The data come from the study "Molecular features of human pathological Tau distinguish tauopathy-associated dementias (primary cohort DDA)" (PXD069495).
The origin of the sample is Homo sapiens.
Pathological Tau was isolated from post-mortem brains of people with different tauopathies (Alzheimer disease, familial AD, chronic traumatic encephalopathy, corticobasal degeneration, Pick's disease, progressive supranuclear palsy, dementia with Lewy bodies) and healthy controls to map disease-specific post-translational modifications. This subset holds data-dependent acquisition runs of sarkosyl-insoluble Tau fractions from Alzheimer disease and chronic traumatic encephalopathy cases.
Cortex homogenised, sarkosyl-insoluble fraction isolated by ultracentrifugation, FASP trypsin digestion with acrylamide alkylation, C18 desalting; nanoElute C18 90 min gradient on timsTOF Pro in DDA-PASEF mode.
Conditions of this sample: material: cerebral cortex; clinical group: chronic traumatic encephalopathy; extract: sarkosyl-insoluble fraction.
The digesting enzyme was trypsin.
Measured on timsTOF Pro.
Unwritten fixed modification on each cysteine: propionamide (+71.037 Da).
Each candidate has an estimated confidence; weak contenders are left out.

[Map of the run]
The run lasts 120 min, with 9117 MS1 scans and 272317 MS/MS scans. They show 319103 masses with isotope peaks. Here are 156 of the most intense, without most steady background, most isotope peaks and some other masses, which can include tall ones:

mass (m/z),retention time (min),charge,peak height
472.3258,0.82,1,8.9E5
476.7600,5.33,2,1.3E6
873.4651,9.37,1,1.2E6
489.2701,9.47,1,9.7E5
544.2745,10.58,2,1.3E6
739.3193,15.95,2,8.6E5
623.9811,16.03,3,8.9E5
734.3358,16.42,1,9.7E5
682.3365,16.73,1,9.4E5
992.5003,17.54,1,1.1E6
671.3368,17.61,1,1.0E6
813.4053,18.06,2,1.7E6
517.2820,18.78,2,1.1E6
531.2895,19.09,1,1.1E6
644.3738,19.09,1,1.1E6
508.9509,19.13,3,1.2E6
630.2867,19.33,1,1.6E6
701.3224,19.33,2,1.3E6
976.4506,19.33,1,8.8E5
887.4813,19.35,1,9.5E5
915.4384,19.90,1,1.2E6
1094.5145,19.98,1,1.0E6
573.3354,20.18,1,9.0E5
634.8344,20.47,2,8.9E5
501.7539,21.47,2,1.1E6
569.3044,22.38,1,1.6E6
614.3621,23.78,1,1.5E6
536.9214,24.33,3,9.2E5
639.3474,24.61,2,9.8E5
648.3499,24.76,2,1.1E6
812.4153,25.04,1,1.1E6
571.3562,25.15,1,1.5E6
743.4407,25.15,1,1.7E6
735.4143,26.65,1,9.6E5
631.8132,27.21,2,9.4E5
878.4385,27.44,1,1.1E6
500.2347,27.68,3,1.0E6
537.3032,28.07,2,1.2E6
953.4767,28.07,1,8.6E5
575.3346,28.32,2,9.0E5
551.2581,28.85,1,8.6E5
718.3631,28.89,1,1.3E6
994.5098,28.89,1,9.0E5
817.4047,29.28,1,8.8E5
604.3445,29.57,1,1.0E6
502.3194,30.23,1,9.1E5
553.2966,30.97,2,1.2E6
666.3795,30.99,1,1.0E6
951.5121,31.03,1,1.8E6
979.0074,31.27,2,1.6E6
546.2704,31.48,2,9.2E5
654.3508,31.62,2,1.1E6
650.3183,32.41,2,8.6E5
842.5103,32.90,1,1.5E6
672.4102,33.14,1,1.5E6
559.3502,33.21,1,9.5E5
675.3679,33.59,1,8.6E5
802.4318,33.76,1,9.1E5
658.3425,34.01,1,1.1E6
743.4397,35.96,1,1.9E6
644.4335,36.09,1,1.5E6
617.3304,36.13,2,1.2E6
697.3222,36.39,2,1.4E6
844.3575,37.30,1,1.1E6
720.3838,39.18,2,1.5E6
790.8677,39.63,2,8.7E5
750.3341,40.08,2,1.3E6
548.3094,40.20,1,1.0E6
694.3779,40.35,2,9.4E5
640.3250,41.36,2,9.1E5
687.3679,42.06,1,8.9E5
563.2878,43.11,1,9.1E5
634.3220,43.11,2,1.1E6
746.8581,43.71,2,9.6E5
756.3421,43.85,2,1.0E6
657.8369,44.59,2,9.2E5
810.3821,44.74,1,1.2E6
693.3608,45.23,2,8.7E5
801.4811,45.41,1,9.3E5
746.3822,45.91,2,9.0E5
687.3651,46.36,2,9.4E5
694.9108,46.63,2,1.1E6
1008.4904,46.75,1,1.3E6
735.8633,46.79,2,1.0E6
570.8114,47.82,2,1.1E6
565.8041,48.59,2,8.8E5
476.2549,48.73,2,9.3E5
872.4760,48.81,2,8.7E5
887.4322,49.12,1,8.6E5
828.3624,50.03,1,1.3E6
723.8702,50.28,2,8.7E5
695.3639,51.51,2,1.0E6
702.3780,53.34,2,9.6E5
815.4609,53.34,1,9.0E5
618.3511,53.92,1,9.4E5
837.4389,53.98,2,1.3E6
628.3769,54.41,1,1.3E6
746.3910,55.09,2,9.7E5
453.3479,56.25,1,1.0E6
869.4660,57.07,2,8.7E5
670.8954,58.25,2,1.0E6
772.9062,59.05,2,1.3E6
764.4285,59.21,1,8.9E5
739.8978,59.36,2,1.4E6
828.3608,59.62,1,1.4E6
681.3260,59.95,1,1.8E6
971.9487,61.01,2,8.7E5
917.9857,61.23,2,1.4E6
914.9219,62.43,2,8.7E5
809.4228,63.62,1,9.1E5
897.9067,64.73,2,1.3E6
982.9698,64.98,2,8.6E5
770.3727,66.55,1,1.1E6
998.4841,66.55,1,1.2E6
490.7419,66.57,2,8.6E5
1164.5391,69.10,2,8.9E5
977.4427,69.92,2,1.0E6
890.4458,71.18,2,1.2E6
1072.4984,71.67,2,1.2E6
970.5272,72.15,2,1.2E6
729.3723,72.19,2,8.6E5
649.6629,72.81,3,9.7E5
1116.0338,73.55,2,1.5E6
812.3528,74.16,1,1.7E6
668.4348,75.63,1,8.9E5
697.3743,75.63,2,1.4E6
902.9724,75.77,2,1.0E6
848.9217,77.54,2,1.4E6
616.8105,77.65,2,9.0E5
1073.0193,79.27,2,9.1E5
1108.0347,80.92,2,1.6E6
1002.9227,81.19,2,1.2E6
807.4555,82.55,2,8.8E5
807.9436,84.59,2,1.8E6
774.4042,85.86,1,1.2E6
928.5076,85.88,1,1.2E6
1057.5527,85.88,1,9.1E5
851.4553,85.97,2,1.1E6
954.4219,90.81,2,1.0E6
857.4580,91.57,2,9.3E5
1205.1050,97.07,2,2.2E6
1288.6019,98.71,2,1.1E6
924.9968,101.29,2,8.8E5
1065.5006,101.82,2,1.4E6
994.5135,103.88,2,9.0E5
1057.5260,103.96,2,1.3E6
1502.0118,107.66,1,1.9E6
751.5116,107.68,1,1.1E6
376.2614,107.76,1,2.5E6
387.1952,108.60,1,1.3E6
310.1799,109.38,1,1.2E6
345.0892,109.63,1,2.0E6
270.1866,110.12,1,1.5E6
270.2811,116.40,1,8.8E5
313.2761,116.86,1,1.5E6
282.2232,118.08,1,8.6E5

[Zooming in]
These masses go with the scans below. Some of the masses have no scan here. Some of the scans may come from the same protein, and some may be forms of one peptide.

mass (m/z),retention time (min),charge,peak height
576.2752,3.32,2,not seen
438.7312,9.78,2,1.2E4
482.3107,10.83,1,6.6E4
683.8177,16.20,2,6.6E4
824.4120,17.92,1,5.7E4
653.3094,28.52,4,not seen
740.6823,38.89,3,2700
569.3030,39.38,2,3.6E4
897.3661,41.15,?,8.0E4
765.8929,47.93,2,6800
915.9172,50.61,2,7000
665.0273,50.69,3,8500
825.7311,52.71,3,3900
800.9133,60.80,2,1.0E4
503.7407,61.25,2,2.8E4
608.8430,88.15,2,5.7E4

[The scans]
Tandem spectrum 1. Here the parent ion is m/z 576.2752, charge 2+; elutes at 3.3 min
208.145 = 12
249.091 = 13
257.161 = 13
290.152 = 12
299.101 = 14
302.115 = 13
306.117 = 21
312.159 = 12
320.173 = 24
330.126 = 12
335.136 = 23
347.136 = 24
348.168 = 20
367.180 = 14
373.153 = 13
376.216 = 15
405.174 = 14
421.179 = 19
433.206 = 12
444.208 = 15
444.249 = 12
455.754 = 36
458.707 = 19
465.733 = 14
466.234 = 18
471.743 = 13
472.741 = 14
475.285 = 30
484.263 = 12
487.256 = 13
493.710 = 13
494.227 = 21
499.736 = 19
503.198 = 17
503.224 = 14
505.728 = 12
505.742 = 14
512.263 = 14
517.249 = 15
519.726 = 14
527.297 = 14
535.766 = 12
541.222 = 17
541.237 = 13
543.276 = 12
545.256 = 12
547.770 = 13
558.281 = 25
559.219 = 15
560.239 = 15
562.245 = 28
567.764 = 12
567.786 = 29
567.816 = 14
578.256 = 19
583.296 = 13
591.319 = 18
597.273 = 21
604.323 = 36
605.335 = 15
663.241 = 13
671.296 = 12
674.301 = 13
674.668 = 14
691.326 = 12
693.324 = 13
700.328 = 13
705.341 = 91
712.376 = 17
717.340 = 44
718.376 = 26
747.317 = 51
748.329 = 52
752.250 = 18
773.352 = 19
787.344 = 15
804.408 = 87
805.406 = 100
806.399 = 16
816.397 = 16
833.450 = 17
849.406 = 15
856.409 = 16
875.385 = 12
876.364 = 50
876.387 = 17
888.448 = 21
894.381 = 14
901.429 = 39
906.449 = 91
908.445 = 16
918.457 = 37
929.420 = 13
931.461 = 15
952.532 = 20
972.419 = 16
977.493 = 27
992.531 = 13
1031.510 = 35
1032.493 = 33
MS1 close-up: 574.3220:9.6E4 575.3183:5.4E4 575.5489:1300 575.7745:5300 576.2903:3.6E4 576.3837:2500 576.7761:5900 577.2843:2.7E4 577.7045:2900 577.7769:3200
Proposed sequence: CATSNDLTQK
Conf.: secure
From: Kinase suppressor of Ras 2 (KSR2, Q6VAB6)
Peak identities:
mz,ion
257.161,y2-H2O
347.136,b3
376.216,y3
567.764,parent-NH3 2+
604.323,y5
663.241,b6
718.376,y6
805.406,y7
888.448,y8-H2O
906.449,y8
977.493,y9

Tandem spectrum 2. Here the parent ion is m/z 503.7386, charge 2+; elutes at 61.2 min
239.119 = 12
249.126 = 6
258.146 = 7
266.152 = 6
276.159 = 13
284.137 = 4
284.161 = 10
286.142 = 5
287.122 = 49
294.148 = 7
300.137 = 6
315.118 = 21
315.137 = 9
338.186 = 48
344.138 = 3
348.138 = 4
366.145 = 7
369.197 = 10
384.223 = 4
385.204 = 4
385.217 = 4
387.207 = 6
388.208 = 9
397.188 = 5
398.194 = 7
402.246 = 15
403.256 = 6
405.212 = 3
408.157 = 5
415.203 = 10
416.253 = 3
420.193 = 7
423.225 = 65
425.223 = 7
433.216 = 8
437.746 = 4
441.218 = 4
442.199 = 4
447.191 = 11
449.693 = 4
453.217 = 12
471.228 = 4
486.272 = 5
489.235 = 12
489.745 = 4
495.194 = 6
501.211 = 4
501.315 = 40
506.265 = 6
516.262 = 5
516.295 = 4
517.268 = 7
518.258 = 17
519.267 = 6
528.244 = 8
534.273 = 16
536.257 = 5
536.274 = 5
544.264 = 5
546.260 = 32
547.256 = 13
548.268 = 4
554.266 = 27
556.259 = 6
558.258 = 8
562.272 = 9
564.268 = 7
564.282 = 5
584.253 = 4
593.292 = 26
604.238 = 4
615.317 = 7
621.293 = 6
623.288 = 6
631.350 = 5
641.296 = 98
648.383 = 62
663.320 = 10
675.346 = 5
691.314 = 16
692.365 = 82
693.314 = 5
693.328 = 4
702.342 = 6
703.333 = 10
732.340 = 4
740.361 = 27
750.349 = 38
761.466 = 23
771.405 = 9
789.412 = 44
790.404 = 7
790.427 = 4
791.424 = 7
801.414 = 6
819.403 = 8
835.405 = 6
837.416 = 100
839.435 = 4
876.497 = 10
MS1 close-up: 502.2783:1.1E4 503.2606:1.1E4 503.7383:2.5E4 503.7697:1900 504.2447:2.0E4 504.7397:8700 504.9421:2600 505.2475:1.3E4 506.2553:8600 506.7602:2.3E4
Proposed sequence: no peptide assigned

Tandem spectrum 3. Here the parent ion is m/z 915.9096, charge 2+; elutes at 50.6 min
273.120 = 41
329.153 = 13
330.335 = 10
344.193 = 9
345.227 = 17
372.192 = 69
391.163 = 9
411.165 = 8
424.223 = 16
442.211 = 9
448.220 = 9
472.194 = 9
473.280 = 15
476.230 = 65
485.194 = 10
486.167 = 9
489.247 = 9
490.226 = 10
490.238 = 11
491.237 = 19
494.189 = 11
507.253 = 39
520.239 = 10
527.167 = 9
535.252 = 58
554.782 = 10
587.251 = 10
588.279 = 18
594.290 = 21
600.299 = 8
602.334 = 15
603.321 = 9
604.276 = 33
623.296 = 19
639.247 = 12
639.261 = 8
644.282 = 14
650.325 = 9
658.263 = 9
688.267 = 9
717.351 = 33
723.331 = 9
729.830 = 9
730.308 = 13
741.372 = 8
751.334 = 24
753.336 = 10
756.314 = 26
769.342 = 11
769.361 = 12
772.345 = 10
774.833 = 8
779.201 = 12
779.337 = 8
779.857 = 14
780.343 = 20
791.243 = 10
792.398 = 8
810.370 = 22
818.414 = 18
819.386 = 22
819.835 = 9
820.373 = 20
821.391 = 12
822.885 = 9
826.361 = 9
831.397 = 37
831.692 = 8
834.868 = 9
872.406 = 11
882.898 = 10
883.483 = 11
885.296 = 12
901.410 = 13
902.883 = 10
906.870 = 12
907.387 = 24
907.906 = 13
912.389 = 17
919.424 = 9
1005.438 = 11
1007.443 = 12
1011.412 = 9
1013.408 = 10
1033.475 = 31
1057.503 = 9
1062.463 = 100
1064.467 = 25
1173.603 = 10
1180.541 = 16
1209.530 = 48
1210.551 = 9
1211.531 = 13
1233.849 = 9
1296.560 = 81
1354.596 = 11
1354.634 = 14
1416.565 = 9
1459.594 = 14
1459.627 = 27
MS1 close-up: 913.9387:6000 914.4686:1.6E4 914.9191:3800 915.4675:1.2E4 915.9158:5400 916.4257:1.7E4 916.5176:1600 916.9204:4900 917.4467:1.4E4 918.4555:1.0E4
Proposed sequence: SGQVYSFGCNDEGALGR
Conf.: secure
From: Regulator of chromosome condensation (RCC1, P18754)
Peak identities:
mz,ion
273.120,b3
344.193,a4
345.227,y3
372.192,b4
448.220,int. GQVY
473.280,y5
507.253,a5
535.252,b5
602.334,y6
604.276,b6-H2O
717.351,y7
730.308,y13 2+
751.334,b7-H2O
769.342,b7
779.857,y14 2+
826.361,b8
831.397,y8
834.868,y15-H2O 2+
872.406,y16 2+
907.387,parent-NH3 2+
1005.438,y9
1062.463,y10
1209.530,y11
1296.560,y12
1459.627,y13

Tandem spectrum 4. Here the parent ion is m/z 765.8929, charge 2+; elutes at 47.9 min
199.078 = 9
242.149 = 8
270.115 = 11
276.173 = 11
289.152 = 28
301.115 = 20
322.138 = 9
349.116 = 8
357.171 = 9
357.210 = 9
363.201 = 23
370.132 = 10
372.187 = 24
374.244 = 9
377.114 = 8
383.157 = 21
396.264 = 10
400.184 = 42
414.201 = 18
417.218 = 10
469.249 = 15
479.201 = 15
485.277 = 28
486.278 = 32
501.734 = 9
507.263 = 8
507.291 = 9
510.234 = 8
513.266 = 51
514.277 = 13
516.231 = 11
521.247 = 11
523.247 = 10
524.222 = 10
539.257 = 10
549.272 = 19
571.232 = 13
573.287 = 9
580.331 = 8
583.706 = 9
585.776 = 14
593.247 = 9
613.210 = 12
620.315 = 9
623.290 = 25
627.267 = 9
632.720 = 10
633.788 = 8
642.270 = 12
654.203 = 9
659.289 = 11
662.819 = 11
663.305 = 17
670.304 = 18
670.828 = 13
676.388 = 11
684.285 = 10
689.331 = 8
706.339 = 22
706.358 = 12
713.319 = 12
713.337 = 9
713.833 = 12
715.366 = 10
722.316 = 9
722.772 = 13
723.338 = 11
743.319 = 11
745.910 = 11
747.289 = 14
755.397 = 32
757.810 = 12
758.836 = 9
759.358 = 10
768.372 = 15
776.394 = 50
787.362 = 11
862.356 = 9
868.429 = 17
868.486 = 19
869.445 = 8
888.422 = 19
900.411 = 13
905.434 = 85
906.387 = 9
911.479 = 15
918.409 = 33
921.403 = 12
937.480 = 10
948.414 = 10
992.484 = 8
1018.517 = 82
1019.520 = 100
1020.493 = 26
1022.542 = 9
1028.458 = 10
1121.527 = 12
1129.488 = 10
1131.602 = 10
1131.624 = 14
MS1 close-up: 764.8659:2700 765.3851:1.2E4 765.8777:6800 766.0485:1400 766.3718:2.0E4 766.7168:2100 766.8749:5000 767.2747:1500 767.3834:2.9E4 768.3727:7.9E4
Proposed sequence: VGDQIIEINGESTR
Conf.: secure
From: Membrane-associated guanylate kinase, WW and PDZ domain-containing protein 2 (MAGI2, Q86UL8)
Peak identities:
mz,ion
301.115,int. GDQ
363.201,y3
372.187,a4
383.157,b4-NH3
400.184,b4
414.201,int. GDQI
485.277,a5
513.266,b5
549.272,y5
663.305,y6
755.397,b7
759.358,y7-NH3
776.394,y7
868.486,b8
888.422,y8-NH3
905.434,y8
1018.517,y9
1019.520,y9 isotope
1131.602,y10

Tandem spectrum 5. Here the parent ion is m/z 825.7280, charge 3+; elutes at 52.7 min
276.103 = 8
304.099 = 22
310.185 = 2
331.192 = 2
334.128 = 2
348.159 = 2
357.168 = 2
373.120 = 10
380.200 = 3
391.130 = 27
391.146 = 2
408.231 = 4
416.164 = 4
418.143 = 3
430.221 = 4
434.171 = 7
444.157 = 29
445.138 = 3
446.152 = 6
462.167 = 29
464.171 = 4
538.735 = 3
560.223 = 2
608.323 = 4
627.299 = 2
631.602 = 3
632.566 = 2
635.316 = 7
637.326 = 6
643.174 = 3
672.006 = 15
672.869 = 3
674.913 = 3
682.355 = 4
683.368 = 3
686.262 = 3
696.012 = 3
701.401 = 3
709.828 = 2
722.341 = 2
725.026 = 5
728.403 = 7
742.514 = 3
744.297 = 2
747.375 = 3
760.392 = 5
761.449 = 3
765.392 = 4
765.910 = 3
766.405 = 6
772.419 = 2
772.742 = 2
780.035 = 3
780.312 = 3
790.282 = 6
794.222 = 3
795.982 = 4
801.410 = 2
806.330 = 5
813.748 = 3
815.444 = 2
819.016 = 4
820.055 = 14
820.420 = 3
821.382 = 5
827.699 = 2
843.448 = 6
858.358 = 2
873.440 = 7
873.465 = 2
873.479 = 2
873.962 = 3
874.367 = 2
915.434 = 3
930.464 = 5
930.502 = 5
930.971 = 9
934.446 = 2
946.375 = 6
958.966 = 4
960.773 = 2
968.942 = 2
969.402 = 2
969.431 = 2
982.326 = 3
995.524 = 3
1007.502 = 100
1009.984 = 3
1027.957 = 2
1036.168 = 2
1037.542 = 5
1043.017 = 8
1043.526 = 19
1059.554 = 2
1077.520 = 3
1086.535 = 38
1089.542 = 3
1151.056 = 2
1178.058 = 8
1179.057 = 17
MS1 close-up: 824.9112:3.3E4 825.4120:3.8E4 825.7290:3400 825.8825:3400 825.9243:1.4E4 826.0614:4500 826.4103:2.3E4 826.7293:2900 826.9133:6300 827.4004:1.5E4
Proposed sequence: CESAPGCGVWQRPVIDNPNYK
Conf.: secure
From: Calnexin (CANX, P27824)
Peak identities:
mz,ion
276.103,a2
304.099,b2
373.120,b3-H2O
391.130,b3
434.171,a4
444.157,b4-H2O
462.167,b4
608.323,y10 2+
635.316,y5
765.392,y12 2+
790.282,b7
820.055,parent-NH3 3+
843.448,y14 2+
930.464,y15 2+
930.971,y15 2+ isotope
946.375,b9
958.966,y16 2+
968.942,b17-H2O 2+
969.431,b17-NH3 2+
1007.502,y17 2+
1043.017,y18 2+
1043.526,y18 2+ isotope
1059.554,y9
1077.520,y19-H2O 2+
1086.535,y19 2+
1151.056,y20 2+

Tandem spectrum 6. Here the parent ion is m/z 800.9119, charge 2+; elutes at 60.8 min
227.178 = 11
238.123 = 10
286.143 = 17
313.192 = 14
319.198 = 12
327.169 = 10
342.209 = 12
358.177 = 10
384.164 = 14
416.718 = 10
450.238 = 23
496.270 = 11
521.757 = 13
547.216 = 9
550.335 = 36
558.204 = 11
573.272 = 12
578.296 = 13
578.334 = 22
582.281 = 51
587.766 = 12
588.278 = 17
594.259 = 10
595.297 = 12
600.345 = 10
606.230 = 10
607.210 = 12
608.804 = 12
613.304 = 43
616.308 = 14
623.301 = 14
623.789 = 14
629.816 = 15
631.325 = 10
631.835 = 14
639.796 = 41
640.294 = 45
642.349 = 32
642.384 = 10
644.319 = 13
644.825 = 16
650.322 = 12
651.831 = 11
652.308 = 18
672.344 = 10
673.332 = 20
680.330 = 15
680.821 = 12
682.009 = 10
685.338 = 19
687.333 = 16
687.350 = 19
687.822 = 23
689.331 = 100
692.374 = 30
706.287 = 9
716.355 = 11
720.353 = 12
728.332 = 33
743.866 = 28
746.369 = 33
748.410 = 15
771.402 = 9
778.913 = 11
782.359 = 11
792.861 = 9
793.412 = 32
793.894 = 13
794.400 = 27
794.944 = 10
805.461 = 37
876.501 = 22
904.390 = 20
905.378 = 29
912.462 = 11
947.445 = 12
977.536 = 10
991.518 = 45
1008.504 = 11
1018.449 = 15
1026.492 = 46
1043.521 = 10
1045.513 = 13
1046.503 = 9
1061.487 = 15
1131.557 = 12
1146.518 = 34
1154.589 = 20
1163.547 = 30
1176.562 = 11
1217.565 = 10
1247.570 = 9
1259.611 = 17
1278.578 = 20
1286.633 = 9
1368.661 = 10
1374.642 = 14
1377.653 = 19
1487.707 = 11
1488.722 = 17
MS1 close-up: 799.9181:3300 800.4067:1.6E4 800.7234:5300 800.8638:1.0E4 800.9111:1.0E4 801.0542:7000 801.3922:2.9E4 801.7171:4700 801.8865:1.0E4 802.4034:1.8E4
Proposed sequence: LIDIERDNEDQLK
Conf.: probable
From: Kinase suppressor of Ras 2 (KSR2, Q6VAB6)
Peak identities:
mz,ion
227.178,b2
342.209,b3
687.822,y11 2+
746.369,y6
1146.518,y9
1259.611,y10
1374.642,y11
1487.707,y12
1488.722,y12 isotope

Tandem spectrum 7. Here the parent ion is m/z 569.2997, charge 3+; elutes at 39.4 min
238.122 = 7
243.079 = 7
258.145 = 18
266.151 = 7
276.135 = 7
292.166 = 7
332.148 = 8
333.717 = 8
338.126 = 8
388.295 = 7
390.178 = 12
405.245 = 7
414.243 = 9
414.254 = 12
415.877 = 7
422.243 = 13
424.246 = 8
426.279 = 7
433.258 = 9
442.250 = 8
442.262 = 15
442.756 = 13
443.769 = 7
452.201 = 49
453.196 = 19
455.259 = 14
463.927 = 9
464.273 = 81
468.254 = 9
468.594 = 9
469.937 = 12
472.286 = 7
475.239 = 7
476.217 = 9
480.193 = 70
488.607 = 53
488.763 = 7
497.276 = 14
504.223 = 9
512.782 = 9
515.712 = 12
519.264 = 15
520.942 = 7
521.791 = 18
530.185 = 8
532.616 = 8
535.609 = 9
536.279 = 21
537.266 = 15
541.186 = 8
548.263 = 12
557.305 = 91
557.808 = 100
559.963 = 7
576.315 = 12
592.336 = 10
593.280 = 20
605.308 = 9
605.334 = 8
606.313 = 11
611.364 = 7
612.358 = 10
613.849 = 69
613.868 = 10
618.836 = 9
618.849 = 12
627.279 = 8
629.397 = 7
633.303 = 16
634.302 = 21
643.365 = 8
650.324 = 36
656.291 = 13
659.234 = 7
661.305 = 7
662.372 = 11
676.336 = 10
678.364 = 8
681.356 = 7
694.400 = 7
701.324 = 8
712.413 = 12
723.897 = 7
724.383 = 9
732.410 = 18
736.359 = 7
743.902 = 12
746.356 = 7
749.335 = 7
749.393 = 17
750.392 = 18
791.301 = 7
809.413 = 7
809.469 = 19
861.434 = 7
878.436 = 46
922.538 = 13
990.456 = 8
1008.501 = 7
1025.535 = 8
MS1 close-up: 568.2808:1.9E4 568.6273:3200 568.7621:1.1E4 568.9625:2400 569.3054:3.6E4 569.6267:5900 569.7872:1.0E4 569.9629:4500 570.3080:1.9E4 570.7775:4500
Proposed sequence: no reliable match

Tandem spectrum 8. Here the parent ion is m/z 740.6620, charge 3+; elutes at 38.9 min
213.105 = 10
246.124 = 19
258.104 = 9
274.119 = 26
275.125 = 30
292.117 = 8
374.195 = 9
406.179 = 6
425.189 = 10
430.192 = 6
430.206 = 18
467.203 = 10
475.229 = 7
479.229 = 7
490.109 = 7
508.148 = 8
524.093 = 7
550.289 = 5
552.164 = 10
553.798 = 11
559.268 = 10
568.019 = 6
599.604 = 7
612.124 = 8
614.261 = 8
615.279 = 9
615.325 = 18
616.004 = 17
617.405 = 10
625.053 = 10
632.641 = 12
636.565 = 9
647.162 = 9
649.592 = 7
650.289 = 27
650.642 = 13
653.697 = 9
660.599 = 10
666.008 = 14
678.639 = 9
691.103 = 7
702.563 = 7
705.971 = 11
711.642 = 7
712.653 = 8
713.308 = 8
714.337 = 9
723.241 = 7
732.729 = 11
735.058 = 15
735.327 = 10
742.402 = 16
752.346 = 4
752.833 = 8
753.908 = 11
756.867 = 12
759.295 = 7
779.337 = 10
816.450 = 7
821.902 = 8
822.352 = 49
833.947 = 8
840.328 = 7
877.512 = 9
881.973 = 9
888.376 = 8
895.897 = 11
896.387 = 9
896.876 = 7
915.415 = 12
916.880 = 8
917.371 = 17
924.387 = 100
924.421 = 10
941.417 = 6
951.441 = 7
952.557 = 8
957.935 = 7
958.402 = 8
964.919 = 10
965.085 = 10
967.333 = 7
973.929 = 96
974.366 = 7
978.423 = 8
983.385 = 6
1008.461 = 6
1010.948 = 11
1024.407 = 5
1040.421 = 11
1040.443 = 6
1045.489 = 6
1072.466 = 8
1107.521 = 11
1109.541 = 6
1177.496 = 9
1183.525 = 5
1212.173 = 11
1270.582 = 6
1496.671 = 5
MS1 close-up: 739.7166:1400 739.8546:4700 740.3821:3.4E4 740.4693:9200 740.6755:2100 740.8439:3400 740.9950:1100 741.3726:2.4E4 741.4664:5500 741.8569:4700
Proposed sequence: SWVGFSGGQHHTVCMDSEGK
Conf.: probable
From: Regulator of chromosome condensation (RCC1, P18754)
Peak identities:
mz,ion
246.124,a2
274.119,b2
430.206,b4
559.268,b5-H2O
713.308,y12-NH3 2+
822.352,y15 2+
840.328,y7
895.897,y16 2+
924.387,y17 2+
964.919,y18-H2O 2+
973.929,y18 2+
1040.443,y9
1177.496,y10

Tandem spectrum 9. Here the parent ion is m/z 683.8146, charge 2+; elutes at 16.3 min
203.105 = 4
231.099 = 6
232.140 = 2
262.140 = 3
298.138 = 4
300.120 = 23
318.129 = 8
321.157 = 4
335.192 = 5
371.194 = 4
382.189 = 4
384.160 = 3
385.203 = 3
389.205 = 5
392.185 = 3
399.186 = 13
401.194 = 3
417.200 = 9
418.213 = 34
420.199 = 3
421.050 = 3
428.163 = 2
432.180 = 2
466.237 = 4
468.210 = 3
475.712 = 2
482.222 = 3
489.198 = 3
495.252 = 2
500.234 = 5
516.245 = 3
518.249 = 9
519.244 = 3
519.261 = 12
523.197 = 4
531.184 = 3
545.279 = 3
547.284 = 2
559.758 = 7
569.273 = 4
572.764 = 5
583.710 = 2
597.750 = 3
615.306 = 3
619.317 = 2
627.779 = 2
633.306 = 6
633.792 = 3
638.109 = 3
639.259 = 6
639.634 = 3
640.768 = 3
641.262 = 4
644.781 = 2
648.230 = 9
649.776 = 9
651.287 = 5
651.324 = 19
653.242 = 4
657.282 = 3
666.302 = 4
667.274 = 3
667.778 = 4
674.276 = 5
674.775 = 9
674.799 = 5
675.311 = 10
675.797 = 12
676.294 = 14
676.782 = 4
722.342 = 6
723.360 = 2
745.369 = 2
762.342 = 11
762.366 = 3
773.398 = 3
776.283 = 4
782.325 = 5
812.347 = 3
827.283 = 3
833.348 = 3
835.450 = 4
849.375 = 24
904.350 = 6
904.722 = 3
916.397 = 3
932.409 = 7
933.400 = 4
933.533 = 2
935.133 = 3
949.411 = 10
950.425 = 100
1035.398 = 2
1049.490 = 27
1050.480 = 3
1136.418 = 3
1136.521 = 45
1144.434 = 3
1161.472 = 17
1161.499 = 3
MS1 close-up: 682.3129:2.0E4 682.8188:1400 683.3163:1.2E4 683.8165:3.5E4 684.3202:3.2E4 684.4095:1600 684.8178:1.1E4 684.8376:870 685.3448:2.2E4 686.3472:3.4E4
Proposed sequence: TESVTSENTPCK
Conf.: secure
From: Ethanolamine-phosphate phospho-lyase (ETNPPL, Q8TBG4)
Peak identities:
mz,ion
203.105,a2
231.099,b2
300.120,b3-H2O
318.129,b3
321.157,y2
389.205,a4
399.186,b4-H2O
417.200,b4
418.213,y3
475.712,y8 2+
500.234,b5-H2O
516.245,y9-H2O 2+
518.249,b5
519.261,y4
559.758,y10-H2O 2+
633.306,y5
674.799,parent-H2O 2+
675.311,parent-NH3 2+
762.342,y6
849.375,y7
932.409,y8-H2O
933.400,y8-NH3
949.411,b9
950.425,y8
1049.490,y9
1136.521,y10

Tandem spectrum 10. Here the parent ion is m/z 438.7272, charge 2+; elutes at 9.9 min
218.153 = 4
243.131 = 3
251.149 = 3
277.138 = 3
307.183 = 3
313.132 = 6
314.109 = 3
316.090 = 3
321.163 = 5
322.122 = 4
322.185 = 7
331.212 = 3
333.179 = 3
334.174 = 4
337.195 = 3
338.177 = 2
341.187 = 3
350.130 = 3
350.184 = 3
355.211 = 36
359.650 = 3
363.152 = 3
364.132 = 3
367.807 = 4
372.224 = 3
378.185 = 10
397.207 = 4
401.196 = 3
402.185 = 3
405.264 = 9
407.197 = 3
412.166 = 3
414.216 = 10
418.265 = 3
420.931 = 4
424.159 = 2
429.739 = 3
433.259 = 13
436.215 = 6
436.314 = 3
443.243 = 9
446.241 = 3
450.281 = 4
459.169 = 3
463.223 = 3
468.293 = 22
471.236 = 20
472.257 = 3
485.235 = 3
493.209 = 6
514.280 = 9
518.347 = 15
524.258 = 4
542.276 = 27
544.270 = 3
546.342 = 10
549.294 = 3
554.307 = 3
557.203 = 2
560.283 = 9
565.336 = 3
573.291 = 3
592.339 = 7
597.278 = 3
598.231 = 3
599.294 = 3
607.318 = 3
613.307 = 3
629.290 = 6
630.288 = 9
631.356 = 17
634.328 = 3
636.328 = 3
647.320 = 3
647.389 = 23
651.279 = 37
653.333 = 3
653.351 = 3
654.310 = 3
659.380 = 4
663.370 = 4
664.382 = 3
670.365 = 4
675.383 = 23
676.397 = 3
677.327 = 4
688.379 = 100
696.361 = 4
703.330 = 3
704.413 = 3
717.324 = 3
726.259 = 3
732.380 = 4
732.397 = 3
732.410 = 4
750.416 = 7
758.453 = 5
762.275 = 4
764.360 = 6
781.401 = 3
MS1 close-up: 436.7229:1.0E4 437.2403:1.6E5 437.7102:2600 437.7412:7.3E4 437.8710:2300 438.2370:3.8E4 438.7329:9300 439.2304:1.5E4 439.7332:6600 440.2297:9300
Proposed sequence: GMGYLHAK
Conf.: favoured
From: Kinase suppressor of Ras 2 (KSR2, Q6VAB6) (or a close relative), if the peptide is right
Peak identities:
mz,ion
218.153,y2
322.185,int. LHA
334.174,int. GYL
338.177,y3-NH3
355.211,y3
414.216,int. YLH
450.281,y4-H2O
468.293,y4
471.236,int. GYLH
631.356,y5
688.379,y6

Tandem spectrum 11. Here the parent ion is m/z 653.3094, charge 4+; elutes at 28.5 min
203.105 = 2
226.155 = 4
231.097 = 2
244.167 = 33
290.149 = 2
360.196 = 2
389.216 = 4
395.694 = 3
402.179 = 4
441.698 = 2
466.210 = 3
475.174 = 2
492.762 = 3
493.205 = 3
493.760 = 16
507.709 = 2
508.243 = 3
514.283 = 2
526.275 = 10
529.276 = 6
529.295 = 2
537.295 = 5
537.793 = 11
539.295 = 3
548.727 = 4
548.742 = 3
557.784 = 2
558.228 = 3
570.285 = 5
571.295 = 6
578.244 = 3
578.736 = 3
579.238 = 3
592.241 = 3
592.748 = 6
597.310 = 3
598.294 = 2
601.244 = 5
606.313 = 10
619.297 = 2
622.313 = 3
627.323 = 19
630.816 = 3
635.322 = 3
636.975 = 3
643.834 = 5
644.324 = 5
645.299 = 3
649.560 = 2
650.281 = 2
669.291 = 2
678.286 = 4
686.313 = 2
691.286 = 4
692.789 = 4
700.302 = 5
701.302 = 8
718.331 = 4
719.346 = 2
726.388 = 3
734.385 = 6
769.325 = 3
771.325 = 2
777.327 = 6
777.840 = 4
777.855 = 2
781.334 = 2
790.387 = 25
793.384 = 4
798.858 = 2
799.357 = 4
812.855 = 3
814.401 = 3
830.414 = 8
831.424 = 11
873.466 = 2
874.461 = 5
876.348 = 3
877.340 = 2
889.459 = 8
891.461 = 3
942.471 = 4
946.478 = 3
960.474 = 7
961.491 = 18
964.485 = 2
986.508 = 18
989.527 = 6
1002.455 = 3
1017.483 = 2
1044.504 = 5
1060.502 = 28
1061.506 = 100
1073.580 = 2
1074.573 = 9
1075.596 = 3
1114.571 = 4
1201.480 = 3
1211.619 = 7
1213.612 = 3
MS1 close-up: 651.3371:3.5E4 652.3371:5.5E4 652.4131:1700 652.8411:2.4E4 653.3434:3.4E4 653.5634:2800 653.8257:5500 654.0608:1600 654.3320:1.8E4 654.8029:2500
Proposed sequence: CVQHYCHTSPTPGAPVYTHVDR
Conf.: secure
From: Kinase suppressor of Ras 2 (KSR2, Q6VAB6)
Peak identities:
mz,ion
290.149,y2
360.196,int. PVY
389.216,y3
395.694,y6 2+
402.179,b3
475.174,int. HYC
493.760,y8 2+
526.275,y4
529.276,y9 2+
548.727,b8-H2O 2+
557.784,y10 2+
592.241,b9-H2O 2+
597.310,y11-H2O 2+
601.244,b9 2+
606.313,y11 2+
627.323,y5
636.975,y17 3+
691.286,b11-H2O 2+
700.302,b11 2+
777.327,b13 2+
790.387,y6
812.855,b14 2+
876.348,b6
889.459,y7
986.508,y8
1114.571,y10
1201.480,b9
1211.619,y11
Probably co-isolated: TEISFRPNDPK (2+), giving b2 231.097, y2 244.167, y6 726.388, b6 734.385, y7 873.466, b9 1060.502, y9 1073.580

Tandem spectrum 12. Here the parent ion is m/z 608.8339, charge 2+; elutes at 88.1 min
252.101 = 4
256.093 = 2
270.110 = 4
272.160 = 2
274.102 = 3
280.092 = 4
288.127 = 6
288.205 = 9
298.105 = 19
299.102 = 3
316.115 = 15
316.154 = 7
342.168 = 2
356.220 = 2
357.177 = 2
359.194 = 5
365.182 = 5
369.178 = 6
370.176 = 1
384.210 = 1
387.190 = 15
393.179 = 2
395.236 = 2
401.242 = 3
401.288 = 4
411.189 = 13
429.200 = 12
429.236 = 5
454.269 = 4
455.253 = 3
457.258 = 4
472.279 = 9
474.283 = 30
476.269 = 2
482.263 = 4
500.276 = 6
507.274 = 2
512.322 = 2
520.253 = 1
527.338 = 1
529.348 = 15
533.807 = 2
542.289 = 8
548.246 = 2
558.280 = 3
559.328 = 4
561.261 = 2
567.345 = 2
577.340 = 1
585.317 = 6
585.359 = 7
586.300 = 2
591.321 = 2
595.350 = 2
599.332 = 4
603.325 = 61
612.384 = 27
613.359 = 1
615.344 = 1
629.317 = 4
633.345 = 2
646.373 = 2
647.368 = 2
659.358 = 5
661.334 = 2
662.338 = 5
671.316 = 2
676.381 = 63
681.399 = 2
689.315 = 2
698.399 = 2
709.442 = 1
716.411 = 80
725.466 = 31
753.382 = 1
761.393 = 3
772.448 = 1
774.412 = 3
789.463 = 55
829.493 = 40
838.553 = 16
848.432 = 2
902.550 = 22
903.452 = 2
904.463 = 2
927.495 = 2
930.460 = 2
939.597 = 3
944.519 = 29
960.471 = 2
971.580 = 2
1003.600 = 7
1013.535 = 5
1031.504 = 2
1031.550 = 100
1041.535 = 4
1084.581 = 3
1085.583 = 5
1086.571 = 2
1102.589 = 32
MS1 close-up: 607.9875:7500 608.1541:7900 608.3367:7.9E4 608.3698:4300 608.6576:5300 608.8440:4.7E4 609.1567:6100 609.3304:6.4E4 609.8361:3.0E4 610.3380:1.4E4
Proposed sequence: unknown

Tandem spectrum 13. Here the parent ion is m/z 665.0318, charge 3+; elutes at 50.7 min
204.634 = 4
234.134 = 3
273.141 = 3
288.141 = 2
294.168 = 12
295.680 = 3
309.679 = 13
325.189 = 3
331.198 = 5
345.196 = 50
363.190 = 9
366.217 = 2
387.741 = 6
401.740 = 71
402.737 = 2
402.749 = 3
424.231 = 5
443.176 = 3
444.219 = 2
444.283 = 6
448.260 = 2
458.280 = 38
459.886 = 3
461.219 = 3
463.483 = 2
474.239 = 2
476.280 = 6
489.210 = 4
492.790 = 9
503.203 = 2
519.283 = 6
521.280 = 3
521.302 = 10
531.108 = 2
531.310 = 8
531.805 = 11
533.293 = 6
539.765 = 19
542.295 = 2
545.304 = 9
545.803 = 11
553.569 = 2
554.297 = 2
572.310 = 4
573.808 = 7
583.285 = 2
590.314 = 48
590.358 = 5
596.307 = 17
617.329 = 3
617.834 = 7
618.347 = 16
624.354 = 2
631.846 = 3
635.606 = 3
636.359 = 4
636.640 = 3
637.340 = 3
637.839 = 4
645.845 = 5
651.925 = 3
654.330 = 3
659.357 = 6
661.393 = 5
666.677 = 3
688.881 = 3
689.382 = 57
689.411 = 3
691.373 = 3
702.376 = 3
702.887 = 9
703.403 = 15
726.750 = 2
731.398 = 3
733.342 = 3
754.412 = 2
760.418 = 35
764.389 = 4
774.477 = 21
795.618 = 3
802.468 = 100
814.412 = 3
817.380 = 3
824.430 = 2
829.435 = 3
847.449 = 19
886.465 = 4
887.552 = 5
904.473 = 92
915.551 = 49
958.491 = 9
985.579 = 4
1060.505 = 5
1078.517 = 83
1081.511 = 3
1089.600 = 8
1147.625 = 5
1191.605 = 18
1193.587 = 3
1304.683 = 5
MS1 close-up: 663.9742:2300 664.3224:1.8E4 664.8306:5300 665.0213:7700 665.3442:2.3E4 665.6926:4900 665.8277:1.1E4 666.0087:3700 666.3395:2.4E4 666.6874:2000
Proposed sequence: HRPQVAIICGSGLGGLTDK
Conf.: secure
From: Purine nucleoside phosphorylase (PNP, P00491)
Peak identities:
mz,ion
294.168,b2
309.679,b5 2+
325.189,int. PQV
345.196,b6 2+
363.190,y3
401.740,b7 2+
424.231,y9 2+
458.280,b8 2+
476.280,y4
519.283,b4
533.293,y5
539.765,y11 2+
545.304,b9 2+
545.803,b9 2+ isotope
572.310,y6-H2O
573.808,b10 2+
590.314,y6
596.307,y12 2+
617.329,b11 2+
618.347,b5
645.845,b12 2+
659.357,parent-NH3 3+
661.393,a6
689.382,b6
702.376,b13 2+
703.403,y7
760.418,y8
774.477,a7
802.468,b7
829.435,y9-H2O
847.449,y9
886.465,y10-H2O
887.552,a8
904.473,y10
915.551,b8
1060.505,y11-H2O
1078.517,y11
1089.600,b9
1191.605,y12
1304.683,y13

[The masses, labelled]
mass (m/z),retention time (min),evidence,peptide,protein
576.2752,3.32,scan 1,CATSNDLTQK,KSR2
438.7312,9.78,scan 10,GMGYLHAK (uncertain),"KSR2 (or a close relative), if the peptide is right"
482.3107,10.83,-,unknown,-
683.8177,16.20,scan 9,TESVTSENTPCK,ETNPPL
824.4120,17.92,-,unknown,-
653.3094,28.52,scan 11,CVQHYCHTSPTPGAPVYTHVDR,KSR2
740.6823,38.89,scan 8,SWVGFSGGQHHTVCMDSEGK,RCC1
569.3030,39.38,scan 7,unknown,-
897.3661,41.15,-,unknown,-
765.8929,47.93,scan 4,VGDQIIEINGESTR,MAGI2
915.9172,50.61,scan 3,SGQVYSFGCNDEGALGR,RCC1
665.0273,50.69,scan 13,HRPQVAIICGSGLGGLTDK,PNP
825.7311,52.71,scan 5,CESAPGCGVWQRPVIDNPNYK,CANX
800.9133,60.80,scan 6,LIDIERDNEDQLK,KSR2
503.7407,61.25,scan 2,unknown,-
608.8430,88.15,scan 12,unknown,-

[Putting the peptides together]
- Scans 1, 6 and 11: 3 peptides of Kinase suppressor of Ras 2 (KSR2, Q6VAB6). These scans cover residues 45-54, 205-226 and 693-705 of its 950 residues. Scan 10 may belong here too.
- Scans 3 and 8: 2 peptides of Regulator of chromosome condensation (RCC1, P18754). These scans cover residues 85-101 and 295-314 of its 421 residues.